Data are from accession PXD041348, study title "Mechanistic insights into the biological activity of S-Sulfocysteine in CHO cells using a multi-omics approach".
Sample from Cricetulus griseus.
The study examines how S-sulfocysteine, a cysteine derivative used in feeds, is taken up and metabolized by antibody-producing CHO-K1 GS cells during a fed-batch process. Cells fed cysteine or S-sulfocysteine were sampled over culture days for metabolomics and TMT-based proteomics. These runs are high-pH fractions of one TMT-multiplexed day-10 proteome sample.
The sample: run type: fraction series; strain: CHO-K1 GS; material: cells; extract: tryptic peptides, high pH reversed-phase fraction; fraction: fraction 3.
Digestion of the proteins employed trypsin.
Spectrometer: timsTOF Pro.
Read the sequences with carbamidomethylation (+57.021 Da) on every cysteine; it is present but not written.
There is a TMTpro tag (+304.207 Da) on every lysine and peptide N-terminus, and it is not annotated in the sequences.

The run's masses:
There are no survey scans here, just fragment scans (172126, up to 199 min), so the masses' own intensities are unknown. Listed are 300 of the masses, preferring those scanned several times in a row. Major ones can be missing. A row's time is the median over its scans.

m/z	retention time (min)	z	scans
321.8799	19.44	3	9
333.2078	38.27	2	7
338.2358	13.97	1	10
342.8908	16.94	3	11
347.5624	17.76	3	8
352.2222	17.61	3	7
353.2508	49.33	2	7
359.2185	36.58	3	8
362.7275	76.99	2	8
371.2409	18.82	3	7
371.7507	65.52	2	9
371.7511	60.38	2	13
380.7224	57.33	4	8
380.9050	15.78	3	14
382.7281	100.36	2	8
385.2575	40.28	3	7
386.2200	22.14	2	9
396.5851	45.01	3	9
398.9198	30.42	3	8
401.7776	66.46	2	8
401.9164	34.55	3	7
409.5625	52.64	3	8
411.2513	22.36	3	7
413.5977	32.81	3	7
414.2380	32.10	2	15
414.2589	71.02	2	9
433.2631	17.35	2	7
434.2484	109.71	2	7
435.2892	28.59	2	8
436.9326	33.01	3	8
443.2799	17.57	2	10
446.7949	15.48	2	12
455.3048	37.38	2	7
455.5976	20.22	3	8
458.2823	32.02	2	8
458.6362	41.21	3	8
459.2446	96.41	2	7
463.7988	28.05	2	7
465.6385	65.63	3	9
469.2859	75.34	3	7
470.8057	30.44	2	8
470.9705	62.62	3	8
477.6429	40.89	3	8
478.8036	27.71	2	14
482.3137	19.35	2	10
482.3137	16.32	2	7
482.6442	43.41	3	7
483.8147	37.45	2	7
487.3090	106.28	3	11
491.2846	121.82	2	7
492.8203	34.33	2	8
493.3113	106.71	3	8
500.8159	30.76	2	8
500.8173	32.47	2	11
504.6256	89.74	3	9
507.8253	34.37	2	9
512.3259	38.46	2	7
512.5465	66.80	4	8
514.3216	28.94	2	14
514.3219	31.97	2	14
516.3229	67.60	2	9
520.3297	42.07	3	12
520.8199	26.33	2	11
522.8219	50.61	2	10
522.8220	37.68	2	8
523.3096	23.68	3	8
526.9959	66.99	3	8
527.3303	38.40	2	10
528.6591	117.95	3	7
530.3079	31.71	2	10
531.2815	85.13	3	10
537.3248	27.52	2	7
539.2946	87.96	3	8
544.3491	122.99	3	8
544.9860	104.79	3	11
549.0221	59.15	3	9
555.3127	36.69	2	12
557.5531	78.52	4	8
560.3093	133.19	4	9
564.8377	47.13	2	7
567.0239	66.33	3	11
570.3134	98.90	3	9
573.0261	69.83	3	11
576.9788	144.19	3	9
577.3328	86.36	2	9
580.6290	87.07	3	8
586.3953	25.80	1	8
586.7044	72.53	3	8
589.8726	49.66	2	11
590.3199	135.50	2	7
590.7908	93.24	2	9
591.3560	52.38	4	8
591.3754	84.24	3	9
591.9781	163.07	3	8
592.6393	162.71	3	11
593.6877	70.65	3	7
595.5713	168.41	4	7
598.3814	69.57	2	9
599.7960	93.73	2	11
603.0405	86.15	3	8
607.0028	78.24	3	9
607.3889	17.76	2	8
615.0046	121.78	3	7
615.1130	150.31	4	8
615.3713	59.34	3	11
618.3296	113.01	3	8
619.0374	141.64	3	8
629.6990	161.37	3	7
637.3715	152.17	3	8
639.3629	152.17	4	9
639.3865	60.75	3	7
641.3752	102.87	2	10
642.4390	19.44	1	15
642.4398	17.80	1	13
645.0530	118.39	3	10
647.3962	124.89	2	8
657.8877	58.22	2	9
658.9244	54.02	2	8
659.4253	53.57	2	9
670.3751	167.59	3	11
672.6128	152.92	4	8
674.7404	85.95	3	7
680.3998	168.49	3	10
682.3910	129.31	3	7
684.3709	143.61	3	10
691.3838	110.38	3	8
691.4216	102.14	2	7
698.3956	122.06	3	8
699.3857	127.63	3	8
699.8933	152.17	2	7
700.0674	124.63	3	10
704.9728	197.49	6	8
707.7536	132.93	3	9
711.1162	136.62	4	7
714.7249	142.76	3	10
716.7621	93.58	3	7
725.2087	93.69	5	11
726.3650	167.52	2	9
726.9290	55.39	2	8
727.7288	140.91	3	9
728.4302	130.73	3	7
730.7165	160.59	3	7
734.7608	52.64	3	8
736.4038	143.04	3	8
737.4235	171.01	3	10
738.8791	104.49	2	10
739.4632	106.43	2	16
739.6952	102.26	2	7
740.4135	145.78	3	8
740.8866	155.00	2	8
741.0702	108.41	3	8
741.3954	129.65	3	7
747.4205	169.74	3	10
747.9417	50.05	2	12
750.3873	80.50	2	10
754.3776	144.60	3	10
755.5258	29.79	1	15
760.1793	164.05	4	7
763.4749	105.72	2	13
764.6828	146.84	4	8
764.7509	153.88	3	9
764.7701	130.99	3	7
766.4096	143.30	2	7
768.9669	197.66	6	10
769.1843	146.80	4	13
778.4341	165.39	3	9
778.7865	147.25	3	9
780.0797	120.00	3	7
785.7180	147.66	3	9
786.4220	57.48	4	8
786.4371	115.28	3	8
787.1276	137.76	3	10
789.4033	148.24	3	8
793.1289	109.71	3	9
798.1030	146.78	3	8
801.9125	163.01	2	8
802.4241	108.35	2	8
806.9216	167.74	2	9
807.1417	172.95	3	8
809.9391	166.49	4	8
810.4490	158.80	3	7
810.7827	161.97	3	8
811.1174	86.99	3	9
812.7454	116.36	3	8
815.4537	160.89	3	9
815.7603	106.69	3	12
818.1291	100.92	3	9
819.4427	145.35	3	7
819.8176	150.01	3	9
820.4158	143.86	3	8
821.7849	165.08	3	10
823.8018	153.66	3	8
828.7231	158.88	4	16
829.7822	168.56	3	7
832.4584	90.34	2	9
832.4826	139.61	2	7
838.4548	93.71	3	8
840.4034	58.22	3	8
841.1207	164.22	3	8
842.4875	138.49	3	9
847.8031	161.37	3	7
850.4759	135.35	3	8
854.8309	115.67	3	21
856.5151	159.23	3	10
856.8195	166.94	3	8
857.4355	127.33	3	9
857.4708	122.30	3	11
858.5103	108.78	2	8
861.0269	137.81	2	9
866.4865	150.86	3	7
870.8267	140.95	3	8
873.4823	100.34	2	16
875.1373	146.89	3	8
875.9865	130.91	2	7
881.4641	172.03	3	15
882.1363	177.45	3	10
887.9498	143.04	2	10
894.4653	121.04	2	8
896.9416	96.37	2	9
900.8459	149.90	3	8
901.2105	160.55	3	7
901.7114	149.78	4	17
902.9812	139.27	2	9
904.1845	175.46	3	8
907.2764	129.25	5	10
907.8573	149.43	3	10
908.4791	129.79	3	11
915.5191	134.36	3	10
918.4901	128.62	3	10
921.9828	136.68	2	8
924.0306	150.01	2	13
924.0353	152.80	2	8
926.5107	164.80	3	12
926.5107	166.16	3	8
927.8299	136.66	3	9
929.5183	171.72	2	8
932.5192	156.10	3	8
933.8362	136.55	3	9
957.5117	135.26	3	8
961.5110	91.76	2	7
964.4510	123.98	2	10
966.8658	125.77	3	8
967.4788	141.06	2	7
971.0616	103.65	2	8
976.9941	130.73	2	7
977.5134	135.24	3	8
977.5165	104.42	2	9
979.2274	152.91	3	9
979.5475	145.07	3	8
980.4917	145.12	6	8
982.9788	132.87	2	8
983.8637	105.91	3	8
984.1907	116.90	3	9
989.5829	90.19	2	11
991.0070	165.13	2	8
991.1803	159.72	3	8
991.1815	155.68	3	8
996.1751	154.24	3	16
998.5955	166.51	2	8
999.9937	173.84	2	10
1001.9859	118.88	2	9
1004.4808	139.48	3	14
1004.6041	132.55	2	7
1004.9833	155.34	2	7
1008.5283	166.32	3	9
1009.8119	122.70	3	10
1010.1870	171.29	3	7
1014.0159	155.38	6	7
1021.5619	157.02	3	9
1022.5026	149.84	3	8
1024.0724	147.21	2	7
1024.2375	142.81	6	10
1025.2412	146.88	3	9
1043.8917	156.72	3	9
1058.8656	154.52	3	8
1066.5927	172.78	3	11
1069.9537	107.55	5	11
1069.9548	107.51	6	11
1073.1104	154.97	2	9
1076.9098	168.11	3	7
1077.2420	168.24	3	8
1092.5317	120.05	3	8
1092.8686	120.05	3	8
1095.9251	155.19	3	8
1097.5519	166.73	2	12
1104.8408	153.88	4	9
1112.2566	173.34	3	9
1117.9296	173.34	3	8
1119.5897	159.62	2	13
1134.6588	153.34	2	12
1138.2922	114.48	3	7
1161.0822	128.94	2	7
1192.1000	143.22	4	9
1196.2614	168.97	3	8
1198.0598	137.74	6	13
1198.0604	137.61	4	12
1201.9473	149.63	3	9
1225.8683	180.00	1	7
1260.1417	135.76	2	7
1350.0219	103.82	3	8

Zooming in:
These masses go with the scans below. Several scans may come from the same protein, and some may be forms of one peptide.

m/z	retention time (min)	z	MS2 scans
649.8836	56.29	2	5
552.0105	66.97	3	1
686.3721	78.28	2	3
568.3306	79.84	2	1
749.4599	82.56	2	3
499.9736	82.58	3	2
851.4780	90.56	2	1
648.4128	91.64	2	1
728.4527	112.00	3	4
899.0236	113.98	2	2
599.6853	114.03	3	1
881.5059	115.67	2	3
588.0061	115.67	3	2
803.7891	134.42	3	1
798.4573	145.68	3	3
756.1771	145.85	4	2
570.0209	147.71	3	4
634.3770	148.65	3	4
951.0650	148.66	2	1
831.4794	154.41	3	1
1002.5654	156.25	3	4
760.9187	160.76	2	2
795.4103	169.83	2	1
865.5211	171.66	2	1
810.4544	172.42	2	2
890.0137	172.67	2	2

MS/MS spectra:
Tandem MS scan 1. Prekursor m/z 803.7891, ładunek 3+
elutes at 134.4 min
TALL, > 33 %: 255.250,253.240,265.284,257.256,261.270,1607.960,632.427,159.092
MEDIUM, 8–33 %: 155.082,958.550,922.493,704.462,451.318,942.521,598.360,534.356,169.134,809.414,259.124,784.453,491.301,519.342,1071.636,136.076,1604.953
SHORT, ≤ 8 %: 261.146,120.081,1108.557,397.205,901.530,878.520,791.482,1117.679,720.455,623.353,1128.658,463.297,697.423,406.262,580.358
Labelled peaks: 451.318 (y1 +K), 598.360 (y2 +M(+15.99)), 697.423 (y3 +V), 784.453 (y4 +S), 942.521 (y6 +SA), 406.262 (b1 +T), 519.342 (b2 +L), 632.427 (b3 +I), 901.530 (b6 +PGD), 958.550 (b7 +G), 1071.636 (b8 +I), 1128.658 (b9 +G), 534.356 (y2-CH4SO), 720.455 (y4-CH4SO), 878.520 (y6-CH4SO)
Candidate: TLIPGDGIGPEISASVM(+15.99)K (0.99)
Protein: Isocitrate dehydrogenase [NAD] subunit, mitochondrial (Idh3a, A0A8C2M7Q8)

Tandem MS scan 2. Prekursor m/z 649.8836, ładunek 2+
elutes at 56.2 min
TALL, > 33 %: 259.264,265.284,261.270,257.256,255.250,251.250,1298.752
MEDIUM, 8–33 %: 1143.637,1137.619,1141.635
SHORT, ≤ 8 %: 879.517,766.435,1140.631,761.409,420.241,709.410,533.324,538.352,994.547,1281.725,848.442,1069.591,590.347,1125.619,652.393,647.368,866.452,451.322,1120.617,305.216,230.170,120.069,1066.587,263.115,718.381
Labelled peaks: 451.322 (y1 +K), 538.352 (y2 +S), 652.393 (y3 +N), 709.410 (y4 +G), 766.435 (y5 +G), 879.517 (y6 +L), 420.241 (b1 +D), 533.324 (b2 +L), 590.347 (b3 +G), 647.368 (b4 +G), 761.409 (b5 +N), 848.442 (b6 +S), 1298.752 (precursor), 305.216 (cleaved tag)
Candidate: DLGGNSK (0.90)
Protein: Isocitrate dehydrogenase [NAD] subunit, mitochondrial (Idh3a, A0A8C2M7Q8)

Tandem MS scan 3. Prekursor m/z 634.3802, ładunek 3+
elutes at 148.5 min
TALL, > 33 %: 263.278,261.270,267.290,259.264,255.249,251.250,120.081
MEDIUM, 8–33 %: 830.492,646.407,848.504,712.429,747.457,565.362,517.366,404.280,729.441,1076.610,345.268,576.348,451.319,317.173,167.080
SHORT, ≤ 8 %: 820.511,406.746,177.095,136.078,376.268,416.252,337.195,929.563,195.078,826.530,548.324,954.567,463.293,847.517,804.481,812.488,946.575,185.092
Labelled peaks: 451.319 (y1 +K), 565.362 (y2 +N), 712.429 (y3 +F), 404.280 (b1 +V), 517.366 (b2 +L), 646.407 (b3 +E), 747.457 (b4 +T), 848.504 (b5 +T), 1076.610 (b7 +VE), 729.441 (b4-H2O), 830.492 (b5-H2O), 929.563 (b6-H2O), 820.511 (a5), 120.081 (imm. F)
Candidate: VLETTVEIFNK (0.99)
Protein: Vacuolar protein sorting-associated protein 35 (Vps35, A0A3L7HZ98)

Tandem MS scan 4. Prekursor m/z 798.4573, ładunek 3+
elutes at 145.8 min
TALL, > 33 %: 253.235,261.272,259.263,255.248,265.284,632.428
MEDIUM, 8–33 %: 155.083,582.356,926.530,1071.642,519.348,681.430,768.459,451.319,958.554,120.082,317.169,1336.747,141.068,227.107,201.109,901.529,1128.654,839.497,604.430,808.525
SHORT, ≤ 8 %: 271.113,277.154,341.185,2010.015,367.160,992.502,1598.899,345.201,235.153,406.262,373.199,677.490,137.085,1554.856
Against scan 1, the neutral mass is about 16.00 Da lighter. The peaks in common include scan 1's b1, b2, b3, b6, b7, b8, b9 and y1. Shifted by that mass: scan 1's y2 to 582.356, y3 to 681.430, y4 to 768.459, y6 to 926.530.
Labelled peaks: 451.319 (y1 +K), 582.356 (y2 +M), 681.430 (y3 +V), 768.459 (y4 +S), 839.497 (y5 +A), 926.530 (y6 +S), 406.262 (b1 +T), 519.348 (b2 +L), 632.428 (b3 +I), 901.529 (b6 +PGD), 958.554 (b7 +G), 1071.642 (b8 +I), 1128.654 (b9 +G), 1554.856 (b13), 1336.747 (b11-H2O), 604.430 (a3)
Candidate: TLIPGDGIGPEISASVMK (0.99)
Protein: Isocitrate dehydrogenase [NAD] subunit, mitochondrial (Idh3a, A0A8C2M7Q8)

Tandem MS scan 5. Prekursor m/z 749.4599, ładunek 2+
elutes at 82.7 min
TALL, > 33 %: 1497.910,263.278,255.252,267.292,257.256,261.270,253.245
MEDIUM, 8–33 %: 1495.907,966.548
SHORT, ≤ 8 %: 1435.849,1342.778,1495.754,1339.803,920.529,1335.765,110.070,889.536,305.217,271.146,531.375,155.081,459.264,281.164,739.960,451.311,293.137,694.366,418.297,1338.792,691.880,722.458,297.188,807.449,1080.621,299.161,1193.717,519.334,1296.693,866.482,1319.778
Labelled peaks: 451.311 (y1 +K), 866.482 (y5), 1080.621 (y7 +IT), 418.297 (b1 +L), 531.375 (b2 +I), 889.536 (b5 +TEQ), 1497.910 (precursor)
Candidate: LITEQASK (0.90)
Protein: Isocitrate dehydrogenase [NAD] subunit, mitochondrial (Idh3a, A0A8C2M7Q8)

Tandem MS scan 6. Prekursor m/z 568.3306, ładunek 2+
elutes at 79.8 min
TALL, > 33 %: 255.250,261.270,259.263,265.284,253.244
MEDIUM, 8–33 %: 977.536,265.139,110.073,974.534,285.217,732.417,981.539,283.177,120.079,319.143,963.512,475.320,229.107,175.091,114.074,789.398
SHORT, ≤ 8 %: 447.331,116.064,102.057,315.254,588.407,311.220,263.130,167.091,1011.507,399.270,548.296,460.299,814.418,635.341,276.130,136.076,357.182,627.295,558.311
Labelled peaks: 475.320 (b2 +GI), 635.341 (b3 +C), 447.331 (a2)
Candidate: GICNLVR (0.80)
Protein: Protein HEG homolog 1 (Heg1, A0A9J7FY25), if the peptide is right

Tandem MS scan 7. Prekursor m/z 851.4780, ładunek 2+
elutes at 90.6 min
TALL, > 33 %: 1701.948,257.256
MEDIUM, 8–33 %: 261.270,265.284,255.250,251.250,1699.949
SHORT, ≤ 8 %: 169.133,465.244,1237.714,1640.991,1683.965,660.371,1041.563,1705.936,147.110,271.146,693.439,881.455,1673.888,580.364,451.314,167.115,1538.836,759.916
Labelled peaks: 451.314 (y1 +K), 580.364 (y2 +E), 693.439 (y3 +L), 1237.714 (y8), 465.244 (b1 +C), 881.455 (b5), 1701.948 (precursor)
Candidate: CPVGYQLEK (0.90)
Protein: Protein HEG homolog 1 (Heg1, A0A9J7FY25)

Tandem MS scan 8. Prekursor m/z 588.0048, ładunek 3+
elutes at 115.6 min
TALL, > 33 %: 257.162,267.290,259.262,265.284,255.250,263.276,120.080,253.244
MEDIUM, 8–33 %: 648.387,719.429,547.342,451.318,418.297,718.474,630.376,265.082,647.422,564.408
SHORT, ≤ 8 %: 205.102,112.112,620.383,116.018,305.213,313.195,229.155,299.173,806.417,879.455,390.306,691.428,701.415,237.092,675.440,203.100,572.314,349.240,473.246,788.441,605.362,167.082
Labelled peaks: 451.318 (y1 +K), 564.408 (y2 +I), 418.297 (b1 +I), 547.342 (b2 +E), 648.387 (b3 +T), 719.429 (b4 +A), 879.455 (b5 +C), 718.474 (y4-H2O), 630.376 (b3-H2O), 701.415 (b4-H2O), 390.306 (a1), 620.383 (a3), 691.428 (a4), 120.080 (imm. F), 305.213 (cleaved tag)
Candidate: IETACFATIK (0.99)
Protein: Isocitrate dehydrogenase [NAD] subunit, mitochondrial (Idh3a, A0A8C2M7Q8)

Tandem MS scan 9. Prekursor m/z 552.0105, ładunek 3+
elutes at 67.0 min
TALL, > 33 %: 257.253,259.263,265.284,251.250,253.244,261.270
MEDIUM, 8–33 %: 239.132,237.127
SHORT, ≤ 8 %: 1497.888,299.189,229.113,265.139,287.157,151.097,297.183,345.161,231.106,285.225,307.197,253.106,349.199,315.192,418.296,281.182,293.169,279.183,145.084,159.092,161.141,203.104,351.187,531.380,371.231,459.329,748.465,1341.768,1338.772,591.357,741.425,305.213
Labelled peaks: 418.296 (b1 +L), 531.380 (b2 +I), 748.465 (y4-NH3), 305.213 (cleaved tag)
Candidate: LITEQASKR (0.90)
Protein: Isocitrate dehydrogenase [NAD] subunit, mitochondrial (Idh3a, A0A8C2M7Q8)

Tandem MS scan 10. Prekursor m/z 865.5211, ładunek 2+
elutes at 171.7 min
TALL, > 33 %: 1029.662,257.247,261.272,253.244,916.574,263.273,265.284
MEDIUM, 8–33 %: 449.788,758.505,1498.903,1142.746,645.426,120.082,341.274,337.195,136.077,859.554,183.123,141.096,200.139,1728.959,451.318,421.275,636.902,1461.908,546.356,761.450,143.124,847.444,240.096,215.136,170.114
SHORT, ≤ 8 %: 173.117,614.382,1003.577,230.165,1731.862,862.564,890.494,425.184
Labelled peaks: 546.356 (b2 +QI), 645.426 (b3 +V), 758.505 (b4 +L), 859.554 (b5 +T), 916.574 (b6 +G), 1029.662 (b7 +I), 1142.746 (b8 +L), 1498.903 (b11 +EQV)
Candidate: QIVLTGILEQVVN (0.99)
Protein: Vacuolar protein sorting-associated protein 35 (Vps35, A0A3L7HZ98)

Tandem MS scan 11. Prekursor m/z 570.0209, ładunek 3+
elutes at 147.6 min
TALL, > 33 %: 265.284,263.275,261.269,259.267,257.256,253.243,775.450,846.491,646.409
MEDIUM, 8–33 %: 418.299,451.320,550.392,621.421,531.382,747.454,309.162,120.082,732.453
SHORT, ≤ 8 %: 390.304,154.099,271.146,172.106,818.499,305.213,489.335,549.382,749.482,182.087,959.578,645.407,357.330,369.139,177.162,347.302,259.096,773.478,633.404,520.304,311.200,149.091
Labelled peaks: 451.320 (y1 +K), 550.392 (y2 +V), 621.421 (y3 +A), 749.482 (y4 +Q), 418.299 (b1 +L), 531.382 (b2 +L), 646.409 (b3 +D), 775.450 (b4 +E), 846.491 (b5 +A), 959.578 (b6 +I), 732.453 (y4-NH3), 390.304 (a1), 747.454 (a4), 818.499 (a5), 305.213 (cleaved tag)
Candidate: LLDEAIQAVK (0.99)
Protein: Vacuolar protein sorting-associated protein 35 (Vps35, A0A3L7HZ98)

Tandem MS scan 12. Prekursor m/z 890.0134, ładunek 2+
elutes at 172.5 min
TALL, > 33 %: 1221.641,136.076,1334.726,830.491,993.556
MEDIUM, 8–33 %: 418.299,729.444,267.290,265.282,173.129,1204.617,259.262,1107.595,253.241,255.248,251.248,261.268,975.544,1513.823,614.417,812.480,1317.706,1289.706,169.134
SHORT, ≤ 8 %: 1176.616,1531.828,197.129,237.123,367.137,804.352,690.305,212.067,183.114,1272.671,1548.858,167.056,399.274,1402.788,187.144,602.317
Labelled peaks: 418.299 (b1 +I), 614.417 (b3 +PV), 729.444 (b4 +D), 830.491 (b5 +T), 993.556 (b6 +Y), 1107.595 (b7 +N), 1221.641 (b8 +N), 1334.726 (b9 +I), 1548.858 (b11 +LT), 812.480 (b5-H2O), 975.544 (b6-H2O), 1204.617 (b8-NH3), 1317.706 (b9-NH3), 1531.828 (b11-NH3), 169.134 (int PV-CO), 197.129 (int PV), 690.305 (int PVDTYN), 136.076 (imm. Y)
Candidate: IPVDTYNNILTVL (0.99)
Protein: Vacuolar protein sorting-associated protein 35 (Vps35, A0A3L7HZ98)

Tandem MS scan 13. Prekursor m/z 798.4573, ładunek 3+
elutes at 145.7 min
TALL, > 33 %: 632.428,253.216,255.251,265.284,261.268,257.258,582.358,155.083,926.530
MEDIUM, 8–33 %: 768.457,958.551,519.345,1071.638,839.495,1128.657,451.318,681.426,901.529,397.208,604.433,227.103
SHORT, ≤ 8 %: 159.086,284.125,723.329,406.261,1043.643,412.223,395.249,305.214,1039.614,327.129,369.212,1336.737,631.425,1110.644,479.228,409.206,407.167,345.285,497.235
Same precursor as scan 4 and at about the same time. Shared peaks include that scan's b8, b9, y1, y2, y3, y4, y5 and y6.
Labelled peaks: 451.318 (y1 +K), 582.358 (y2 +M), 681.426 (y3 +V), 768.457 (y4 +S), 839.495 (y5 +A), 926.530 (y6 +S), 1039.614 (y7 +I), 406.261 (b1 +T), 519.345 (b2 +L), 632.428 (b3 +I), 901.529 (b6 +PGD), 958.551 (b7 +G), 1071.638 (b8 +I), 1128.657 (b9 +G), 1110.644 (b9-H2O), 1336.737 (b11-H2O), 604.433 (a3), 1043.643 (a8), 155.083 (int PG), 227.103 (int PE), 284.125 (int GPE), 327.129 (int PGDG), 397.208 (int IGPE), 497.235 (int PGDGIG), 305.214 (cleaved tag)
Candidate: TLIPGDGIGPEISASVMK (0.99)
Protein: Isocitrate dehydrogenase [NAD] subunit, mitochondrial (Idh3a, A0A8C2M7Q8)

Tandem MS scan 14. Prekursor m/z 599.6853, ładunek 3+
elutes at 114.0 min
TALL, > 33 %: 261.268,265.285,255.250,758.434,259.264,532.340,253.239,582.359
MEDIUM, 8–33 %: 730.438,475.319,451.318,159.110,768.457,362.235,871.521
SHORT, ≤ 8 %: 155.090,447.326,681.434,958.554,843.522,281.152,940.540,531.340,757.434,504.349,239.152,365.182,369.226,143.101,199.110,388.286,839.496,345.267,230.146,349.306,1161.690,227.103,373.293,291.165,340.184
Relative to scan 4, this peptide measures about 596.32 Da lighter. Shared peaks include that scan's y1, y2, y3, y4 and y5. Shifted by that mass: scan 4's b7 to 362.235 (b1 here), b8 to 475.319 (b2 here), b9 to 532.340 (b3 here), b13 to 958.554 (b7 here).
Labelled peaks: 451.318 (y1 +K), 582.359 (y2 +M), 681.434 (y3 +V), 768.457 (y4 +S), 839.496 (y5 +A), 362.235 (b1 +G), 475.319 (b2 +I), 532.340 (b3 +G), 758.434 (b5 +PE), 871.521 (b6 +I), 958.554 (b7 +S), 940.540 (b7-H2O), 447.326 (a2), 504.349 (a3), 730.438 (a5), 843.522 (a6), 340.184 (int PEI)
Candidate: GIGPEISASVMK (0.99)
Protein: Isocitrate dehydrogenase [NAD] subunit, mitochondrial (Idh3a, A0A8C2M7Q8)

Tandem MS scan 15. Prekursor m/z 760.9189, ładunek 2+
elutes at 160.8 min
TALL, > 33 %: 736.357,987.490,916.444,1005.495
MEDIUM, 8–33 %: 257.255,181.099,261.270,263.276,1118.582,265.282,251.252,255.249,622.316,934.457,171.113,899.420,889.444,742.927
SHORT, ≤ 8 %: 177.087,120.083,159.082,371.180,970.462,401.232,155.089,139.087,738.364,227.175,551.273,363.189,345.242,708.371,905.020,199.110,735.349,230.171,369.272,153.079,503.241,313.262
Labelled peaks: 177.087 (y2 +SA), 551.273 (b2 +DM), 622.316 (b3 +A), 736.357 (b4 +N), 934.457 (b6 +PT), 1005.495 (b7 +A), 1118.582 (b8 +L), 916.444 (b6-H2O), 987.490 (b7-H2O), 227.175 (int LL)
Candidate: DMANPTALLLSA (0.99)
Protein: Isocitrate dehydrogenase [NAD] subunit, mitochondrial (Idh3a, A0A8C2M7Q8)

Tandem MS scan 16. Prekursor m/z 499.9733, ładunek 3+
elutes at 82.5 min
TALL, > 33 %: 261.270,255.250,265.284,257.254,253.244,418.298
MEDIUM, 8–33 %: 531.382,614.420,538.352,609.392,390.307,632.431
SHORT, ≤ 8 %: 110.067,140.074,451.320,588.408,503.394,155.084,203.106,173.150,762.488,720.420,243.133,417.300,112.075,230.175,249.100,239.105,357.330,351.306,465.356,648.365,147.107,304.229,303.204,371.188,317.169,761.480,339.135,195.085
Same neutral mass as scan 5, at another charge and at about the same time. Recurring here: that scan's b1, b2 and y1.
Labelled peaks: 451.320 (y1 +K), 538.352 (y2 +S), 609.392 (y3 +A), 418.298 (b1 +L), 531.382 (b2 +I), 632.431 (b3 +T), 761.480 (b4 +E), 720.420 (y4-NH3), 614.420 (b3-H2O), 390.307 (a1)
Candidate: LITEQASK (0.99)
Protein: Isocitrate dehydrogenase [NAD] subunit, mitochondrial (Idh3a, A0A8C2M7Q8)

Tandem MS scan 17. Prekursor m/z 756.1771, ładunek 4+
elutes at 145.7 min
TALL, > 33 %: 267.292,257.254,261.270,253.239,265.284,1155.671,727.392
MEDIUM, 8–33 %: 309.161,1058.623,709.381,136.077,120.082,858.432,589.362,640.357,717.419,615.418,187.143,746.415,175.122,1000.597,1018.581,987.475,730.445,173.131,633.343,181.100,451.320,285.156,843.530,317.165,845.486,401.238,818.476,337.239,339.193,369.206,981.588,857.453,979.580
Labelled peaks: 451.320 (y1 +K), 589.362 (b4), 717.419 (b5 +Q), 818.476 (b6 +T), 1018.581 (b8 +VT), 746.415 (y12-NH3++)
Candidate: AGGVQTVTLIPGDGIGPEISASVM(+15.99)K (0.40); else AGGVQTVTLIP(+15.99)GDGIGPEISASVMK (0.20)
Same sequence; the site is what is uncertain.
Protein: Isocitrate dehydrogenase [NAD] subunit, mitochondrial (Idh3a, A0A8C2M7Q8), if the peptide is right

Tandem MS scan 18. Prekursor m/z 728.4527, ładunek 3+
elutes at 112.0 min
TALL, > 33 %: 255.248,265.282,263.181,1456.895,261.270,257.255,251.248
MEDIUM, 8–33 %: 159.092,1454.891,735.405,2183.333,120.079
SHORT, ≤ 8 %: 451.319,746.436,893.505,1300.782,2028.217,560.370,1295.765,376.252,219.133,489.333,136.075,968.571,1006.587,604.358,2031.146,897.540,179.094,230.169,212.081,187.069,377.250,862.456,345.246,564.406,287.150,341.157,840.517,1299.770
Labelled peaks: nothing assigned
Candidate: none found

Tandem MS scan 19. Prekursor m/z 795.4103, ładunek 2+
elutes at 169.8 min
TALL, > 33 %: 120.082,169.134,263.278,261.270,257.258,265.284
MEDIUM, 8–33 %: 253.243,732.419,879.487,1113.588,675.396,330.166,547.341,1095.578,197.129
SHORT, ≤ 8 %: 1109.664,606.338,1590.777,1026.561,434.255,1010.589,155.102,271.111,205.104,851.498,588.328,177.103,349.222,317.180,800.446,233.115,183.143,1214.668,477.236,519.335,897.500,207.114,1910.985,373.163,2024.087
Labelled peaks: 233.115 (y2 +VD), 330.166 (y3 +P), 477.236 (y4 +F), 434.255 (b1 +E), 547.341 (b2 +I), 675.396 (b3 +Q), 732.419 (b4 +G), 879.487 (b5 +F), 1026.561 (b6 +F), 1113.588 (b7 +S), 1095.578 (b7-H2O), 851.498 (a5), 169.134 (int PV-CO), 197.129 (int PV), 120.082 (imm. F)
Candidate: EIQGFFSFPVD (0.99)
Protein: Phosphoribosyl pyrophosphate synthetase-associated protein 1 (Prpsap1, A0A8C2QCU3)

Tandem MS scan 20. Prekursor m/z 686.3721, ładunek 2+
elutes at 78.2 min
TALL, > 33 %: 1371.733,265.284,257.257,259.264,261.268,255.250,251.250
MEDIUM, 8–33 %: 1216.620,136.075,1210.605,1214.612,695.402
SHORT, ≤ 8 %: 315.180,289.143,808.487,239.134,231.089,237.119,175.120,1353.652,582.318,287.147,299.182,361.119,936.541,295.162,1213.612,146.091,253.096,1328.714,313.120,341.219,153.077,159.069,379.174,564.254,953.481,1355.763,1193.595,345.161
Labelled peaks: 175.120 (y1 +R), 564.254 (y4 +QCT), 953.481 (y7 +YLL), 582.318 (b2 +NY), 695.402 (b3 +L), 808.487 (b4 +L), 936.541 (b5 +Q), 1371.733 (precursor), 136.075 (imm. Y)
Candidate: NYLLQCTR (0.90)
Protein: Vacuolar protein sorting-associated protein 35 (Vps35, A0A3L7HZ98)

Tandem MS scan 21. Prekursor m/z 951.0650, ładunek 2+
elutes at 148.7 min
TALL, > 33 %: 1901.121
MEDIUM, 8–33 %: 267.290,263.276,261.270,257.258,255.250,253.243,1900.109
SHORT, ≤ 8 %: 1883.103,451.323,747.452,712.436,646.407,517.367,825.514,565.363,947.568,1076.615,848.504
The same neutral mass as scan 3, in a different charge state and at about the same time. Recurring here: scan 3's b2, b3, b4, b5, b7, y1, y2 and y3.
Labelled peaks: 451.323 (y1 +K), 565.363 (y2 +N), 712.436 (y3 +F), 825.514 (y4 +I), 517.367 (b2 +VL), 646.407 (b3 +E), 747.452 (b4 +T), 848.504 (b5 +T), 947.568 (b6 +V), 1076.615 (b7 +E), 1901.121 (precursor)
Candidate: VLETTVEIFNK (0.90)
Protein: Vacuolar protein sorting-associated protein 35 (Vps35, A0A3L7HZ98)

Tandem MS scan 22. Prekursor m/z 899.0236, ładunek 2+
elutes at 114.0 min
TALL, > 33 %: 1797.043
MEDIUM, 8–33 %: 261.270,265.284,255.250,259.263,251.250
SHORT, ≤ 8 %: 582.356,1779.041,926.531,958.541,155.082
Against scan 4, this peptide measures about 596.32 Da lighter. The peaks in common include that scan's y2 and y6. Moved by the same mass: that scan's b13 to 958.541 (b7 here).
Labelled peaks: 582.356 (y2 +MK), 926.531 (y6), 958.541 (b7), 1797.043 (precursor)
Candidate: GIGPEISASVMK (0.90)
Protein: Isocitrate dehydrogenase [NAD] subunit, mitochondrial (Idh3a, A0A8C2M7Q8)

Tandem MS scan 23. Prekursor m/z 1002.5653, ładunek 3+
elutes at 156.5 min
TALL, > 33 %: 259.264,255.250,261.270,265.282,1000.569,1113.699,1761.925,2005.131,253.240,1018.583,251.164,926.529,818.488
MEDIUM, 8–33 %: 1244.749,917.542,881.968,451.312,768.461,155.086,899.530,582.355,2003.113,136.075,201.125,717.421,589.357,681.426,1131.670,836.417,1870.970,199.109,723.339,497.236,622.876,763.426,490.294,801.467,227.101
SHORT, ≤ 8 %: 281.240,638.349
Against scan 4, this peptide measures about 612.32 Da heavier. The peaks in common include that scan's y1, y2, y3, y4 and y6. Shifted by that mass: that scan's b1 to 1018.583 (b8 here), b2 to 1131.670 (b9 here), b3 to 1244.749 (b10 here).
Labelled peaks: 451.312 (y1 +K), 582.355 (y2 +M), 681.426 (y3 +V), 768.461 (y4 +S), 926.529 (y6 +SA), 1761.925 (y15), 490.294 (b3 +AGG), 589.357 (b4 +V), 717.421 (b5 +Q), 917.542 (b7 +TV), 1018.583 (b8 +T), 1131.670 (b9 +L), 1244.749 (b10 +I), 899.530 (b7-H2O), 1000.569 (b8-H2O), 497.236 (int PGDGIG)
Candidate: AGGVQTVTLIPGDGIGPEISASVMK (0.99)
Protein: Isocitrate dehydrogenase [NAD] subunit, mitochondrial (Idh3a, A0A8C2M7Q8)

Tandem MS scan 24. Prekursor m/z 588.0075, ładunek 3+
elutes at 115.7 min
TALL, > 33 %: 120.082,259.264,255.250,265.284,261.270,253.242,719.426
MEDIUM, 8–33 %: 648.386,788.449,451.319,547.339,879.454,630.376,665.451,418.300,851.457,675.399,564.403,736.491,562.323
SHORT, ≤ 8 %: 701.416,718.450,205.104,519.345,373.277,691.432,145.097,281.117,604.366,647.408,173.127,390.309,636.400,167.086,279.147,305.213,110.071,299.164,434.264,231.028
The same precursor as scan 8 and at about the same time. Shared peaks include scan 8's b1, b2, b3, b4, b5, y1 and y2.
Labelled peaks: 451.319 (y1 +K), 564.403 (y2 +I), 665.451 (y3 +T), 736.491 (y4 +A), 418.300 (b1 +I), 547.339 (b2 +E), 648.386 (b3 +T), 719.426 (b4 +A), 879.454 (b5 +C), 630.376 (b3-H2O), 701.416 (b4-H2O), 390.309 (a1), 519.345 (a2), 691.432 (a4), 851.457 (a5), 120.082 (imm. F), 305.213 (cleaved tag)
Candidate: IETACFATIK (0.99)
Protein: Isocitrate dehydrogenase [NAD] subunit, mitochondrial (Idh3a, A0A8C2M7Q8)

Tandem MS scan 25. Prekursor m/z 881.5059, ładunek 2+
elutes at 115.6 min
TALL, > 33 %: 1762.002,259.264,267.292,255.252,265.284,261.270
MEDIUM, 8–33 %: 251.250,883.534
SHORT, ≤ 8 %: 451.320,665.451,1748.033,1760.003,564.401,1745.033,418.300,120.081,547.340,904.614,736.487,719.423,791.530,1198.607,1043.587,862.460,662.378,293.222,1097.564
The same neutral mass as scan 24, at another charge and at about the same time. The peaks in common include that scan's b1, b2, b4, y1, y2, y3 and y4.
Labelled peaks: 451.320 (y1 +K), 564.401 (y2 +I), 665.451 (y3 +T), 736.487 (y4 +A), 1043.587 (y6 +CF), 418.300 (b1 +I), 547.340 (b2 +E), 719.423 (b4 +TA), 1097.564 (b7 +CFA), 1198.607 (b8 +T), 1762.002 (precursor), 120.081 (imm. F)
Candidate: IETACFATIK (0.90)
Protein: Isocitrate dehydrogenase [NAD] subunit, mitochondrial (Idh3a, A0A8C2M7Q8)

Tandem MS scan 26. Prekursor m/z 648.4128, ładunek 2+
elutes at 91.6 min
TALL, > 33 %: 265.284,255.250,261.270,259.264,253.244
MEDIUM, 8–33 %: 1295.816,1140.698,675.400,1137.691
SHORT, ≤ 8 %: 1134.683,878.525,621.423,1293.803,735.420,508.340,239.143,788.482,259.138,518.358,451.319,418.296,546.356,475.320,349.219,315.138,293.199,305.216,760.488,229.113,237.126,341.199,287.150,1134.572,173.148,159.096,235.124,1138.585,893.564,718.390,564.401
Labelled peaks: 451.319 (y1 +K), 508.340 (y2 +G), 621.423 (y3 +L), 878.525 (y6 +GAE), 418.296 (b1 +L), 475.320 (b2 +G), 546.356 (b3 +A), 675.400 (b4 +E), 788.482 (b5 +L), 518.358 (a3), 760.488 (a5), 1295.816 (precursor), 305.216 (cleaved tag)
Candidate: LGAELGK (0.90)
Protein: Phosphoribosyl pyrophosphate synthetase-associated protein 1 (Prpsap1, A0A8C2QCU3)

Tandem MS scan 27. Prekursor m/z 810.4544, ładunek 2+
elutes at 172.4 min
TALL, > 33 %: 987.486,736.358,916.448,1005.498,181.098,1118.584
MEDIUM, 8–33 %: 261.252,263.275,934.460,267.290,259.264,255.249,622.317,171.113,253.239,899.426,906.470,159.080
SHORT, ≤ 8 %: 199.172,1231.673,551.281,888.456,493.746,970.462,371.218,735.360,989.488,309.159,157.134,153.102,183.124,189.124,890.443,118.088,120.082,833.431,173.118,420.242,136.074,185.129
Against scan 15, this peptide measures about 99.07 Da heavier. Shared peaks include that scan's b2, b3, b4, b6, b7 and b8.
Labelled peaks: 118.088 (y1 +V), 189.124 (y2 +A), 420.242 (b1 +D), 551.281 (b2 +M), 622.317 (b3 +A), 736.358 (b4 +N), 934.460 (b6 +PT), 1005.498 (b7 +A), 1118.584 (b8 +L), 1231.673 (b9 +L), 171.113 (y2-H2O), 916.448 (b6-H2O), 987.486 (b7-H2O), 906.470 (a6), 157.134 (int AL-CO), 185.129 (int AL)
Candidate: DMANPTALLLSAV (0.99)
Protein: Isocitrate dehydrogenase [NAD] subunit, mitochondrial (Idh3a, A0A8C2M7Q8)

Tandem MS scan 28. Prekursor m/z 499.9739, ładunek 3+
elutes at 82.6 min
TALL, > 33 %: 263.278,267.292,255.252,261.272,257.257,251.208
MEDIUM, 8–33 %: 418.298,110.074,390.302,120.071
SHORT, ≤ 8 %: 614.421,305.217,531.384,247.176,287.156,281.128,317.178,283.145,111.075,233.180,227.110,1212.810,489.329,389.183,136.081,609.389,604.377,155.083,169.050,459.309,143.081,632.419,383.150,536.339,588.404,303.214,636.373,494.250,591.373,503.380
Same precursor as scan 16 and at about the same time. Shared peaks include scan 16's b1, b2, b3 and y3.
Labelled peaks: 609.389 (y3 +ASK), 418.298 (b1 +L), 531.384 (b2 +I), 632.419 (b3 +T), 591.373 (y3-H2O), 614.421 (b3-H2O), 390.302 (a1), 503.380 (a2), 305.217 (cleaved tag)
Candidate: LITEQASK (0.90)
Protein: Isocitrate dehydrogenase [NAD] subunit, mitochondrial (Idh3a, A0A8C2M7Q8)

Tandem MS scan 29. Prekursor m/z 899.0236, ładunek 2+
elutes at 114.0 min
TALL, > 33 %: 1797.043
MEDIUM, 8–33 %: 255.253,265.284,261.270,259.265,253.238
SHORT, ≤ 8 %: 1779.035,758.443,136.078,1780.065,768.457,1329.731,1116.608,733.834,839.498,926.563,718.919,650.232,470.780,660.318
Same neutral mass as scan 14, in a different charge state and at about the same time. Shared peaks include scan 14's b5, y4 and y5.
Labelled peaks: 768.457 (y4), 839.498 (y5 +A), 758.443 (b5), 1116.608 (b9), 1797.043 (precursor)
Candidate: GIGPEISASVMK (0.90)
Protein: Isocitrate dehydrogenase [NAD] subunit, mitochondrial (Idh3a, A0A8C2M7Q8)

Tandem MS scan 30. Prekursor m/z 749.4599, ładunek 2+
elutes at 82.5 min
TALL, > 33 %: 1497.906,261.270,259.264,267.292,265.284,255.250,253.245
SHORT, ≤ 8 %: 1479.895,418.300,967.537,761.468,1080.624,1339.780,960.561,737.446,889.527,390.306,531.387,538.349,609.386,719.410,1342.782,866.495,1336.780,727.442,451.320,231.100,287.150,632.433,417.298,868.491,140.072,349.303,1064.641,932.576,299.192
Same precursor as scan 5 and at about the same time. The peaks in common include that scan's b1, b2, b5, y1, y5 and y7.
Labelled peaks: 451.320 (y1 +K), 538.349 (y2 +S), 609.386 (y3 +A), 737.446 (y4 +Q), 866.495 (y5 +E), 967.537 (y6 +T), 1080.624 (y7 +I), 418.300 (b1 +L), 531.387 (b2 +I), 632.433 (b3 +T), 761.468 (b4 +E), 889.527 (b5 +Q), 960.561 (b6 +A), 390.306 (a1), 932.576 (a6), 1497.906 (precursor)
Candidate: LITEQASK (0.90)
Protein: Isocitrate dehydrogenase [NAD] subunit, mitochondrial (Idh3a, A0A8C2M7Q8)

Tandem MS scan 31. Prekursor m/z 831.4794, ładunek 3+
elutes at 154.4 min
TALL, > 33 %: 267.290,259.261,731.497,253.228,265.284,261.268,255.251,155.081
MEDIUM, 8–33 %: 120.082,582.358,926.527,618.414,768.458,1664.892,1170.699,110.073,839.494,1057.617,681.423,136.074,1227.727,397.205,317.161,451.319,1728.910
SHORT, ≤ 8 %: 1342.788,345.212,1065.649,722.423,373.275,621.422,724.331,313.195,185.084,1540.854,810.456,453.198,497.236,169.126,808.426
Relative to scan 4, this peptide measures about 99.07 Da heavier. Shared peaks include that scan's y1, y2, y3, y4, y5 and y6. Shifted by that mass: that scan's b2 to 618.414 (b3 here), b3 to 731.497 (b4 here), b7 to 1057.617 (b8 here), b8 to 1170.699 (b9 here), b9 to 1227.727 (b10 here).
Labelled peaks: 451.319 (y1 +K), 582.358 (y2 +M), 681.423 (y3 +V), 768.458 (y4 +S), 839.494 (y5 +A), 926.527 (y6 +S), 1664.892 (y14), 618.414 (b3 +VTL), 731.497 (b4 +I), 1057.617 (b8), 1170.699 (b9 +I), 1227.727 (b10 +G), 397.205 (int IGPE), 497.236 (int PGDGIG)
Candidate: VTLIPGDGIGPEISASVMK (0.99)
Protein: Isocitrate dehydrogenase [NAD] subunit, mitochondrial (Idh3a, A0A8C2M7Q8)

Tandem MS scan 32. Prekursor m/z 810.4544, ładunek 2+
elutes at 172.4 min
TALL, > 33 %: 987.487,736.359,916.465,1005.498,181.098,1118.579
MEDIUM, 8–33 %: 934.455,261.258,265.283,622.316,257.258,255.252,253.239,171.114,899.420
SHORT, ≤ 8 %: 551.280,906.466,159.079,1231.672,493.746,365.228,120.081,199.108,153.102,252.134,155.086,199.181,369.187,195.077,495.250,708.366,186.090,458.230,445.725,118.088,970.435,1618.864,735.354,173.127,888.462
The same precursor as scan 27 and at about the same time. Recurring here: that scan's b2, b3, b4, b6, b7, b8, b9 and y1.
Labelled peaks: 118.088 (y1 +V), 551.280 (b2 +DM), 622.316 (b3 +A), 736.359 (b4 +N), 934.455 (b6 +PT), 1005.498 (b7 +A), 1118.579 (b8 +L), 1231.672 (b9 +L), 171.114 (y2-H2O), 987.487 (b7-H2O), 708.366 (a4), 906.466 (a6), 181.098 (int PT-H2O), 199.108 (int PT)
Candidate: DMANPTALLLSAV (0.99)
Protein: Isocitrate dehydrogenase [NAD] subunit, mitochondrial (Idh3a, A0A8C2M7Q8)

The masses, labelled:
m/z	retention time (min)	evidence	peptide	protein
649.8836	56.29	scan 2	DLGGNSK	Idh3a
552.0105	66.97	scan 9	LITEQASKR	Idh3a
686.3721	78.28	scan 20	NYLLQCTR	Vps35
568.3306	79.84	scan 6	GICNLVR (uncertain)	Heg1, if the peptide is right
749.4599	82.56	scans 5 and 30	LITEQASK	Idh3a
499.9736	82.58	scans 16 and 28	LITEQASK	Idh3a
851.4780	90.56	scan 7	CPVGYQLEK	Heg1
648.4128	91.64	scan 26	LGAELGK	Prpsap1
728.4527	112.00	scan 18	no label	-
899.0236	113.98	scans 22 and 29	GIGPEISASVMK	Idh3a
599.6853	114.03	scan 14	GIGPEISASVMK	Idh3a
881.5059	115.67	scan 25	IETACFATIK	Idh3a
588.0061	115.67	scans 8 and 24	IETACFATIK	Idh3a
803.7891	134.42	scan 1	TLIPGDGIGPEISASVM(+15.99)K	Idh3a
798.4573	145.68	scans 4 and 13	TLIPGDGIGPEISASVMK	Idh3a
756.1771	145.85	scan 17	AGGVQTVTLIPGDGIGPEISASVM(+15.99)K (only a guess)	Idh3a, if the peptide is right
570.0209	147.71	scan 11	LLDEAIQAVK	Vps35
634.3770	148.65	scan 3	VLETTVEIFNK	Vps35
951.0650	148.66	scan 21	VLETTVEIFNK	Vps35
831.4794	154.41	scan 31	VTLIPGDGIGPEISASVMK	Idh3a
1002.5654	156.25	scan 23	AGGVQTVTLIPGDGIGPEISASVMK	Idh3a
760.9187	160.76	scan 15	DMANPTALLLSA	Idh3a
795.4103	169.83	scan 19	EIQGFFSFPVD	Prpsap1
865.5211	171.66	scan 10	QIVLTGILEQVVN	Vps35
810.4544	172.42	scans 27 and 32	DMANPTALLLSAV	Idh3a
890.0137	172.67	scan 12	IPVDTYNNILTVL	Vps35

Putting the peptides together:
- Scans 1, 2, 4, 5, 8, 9, 13, 14, 15, 16, 22, 23, 24, 25, 27, 28, 29, 30, 31 and 32: 10 peptides of Isocitrate dehydrogenase [NAD] subunit, mitochondrial (Idh3a, A0A8C2M7Q8). These scans cover residues 44-68, 186-194, 316-328, 343-352 and 360-366 of its 382 residues. Scan 17 may belong here too.
- Scans 3, 10, 11, 12, 20 and 21: 5 peptides of Vacuolar protein sorting-associated protein 35 (Vps35, A0A3L7HZ98). These scans cover residues 15-24, 151-158, 240-252, 372-382 and 404-416 of its 796 residues.
- Scans 19 and 26: 2 peptides of Phosphoribosyl pyrophosphate synthetase-associated protein 1 (Prpsap1, A0A8C2QCU3). These scans cover residues 59-65 and 168-178 of its 385 residues.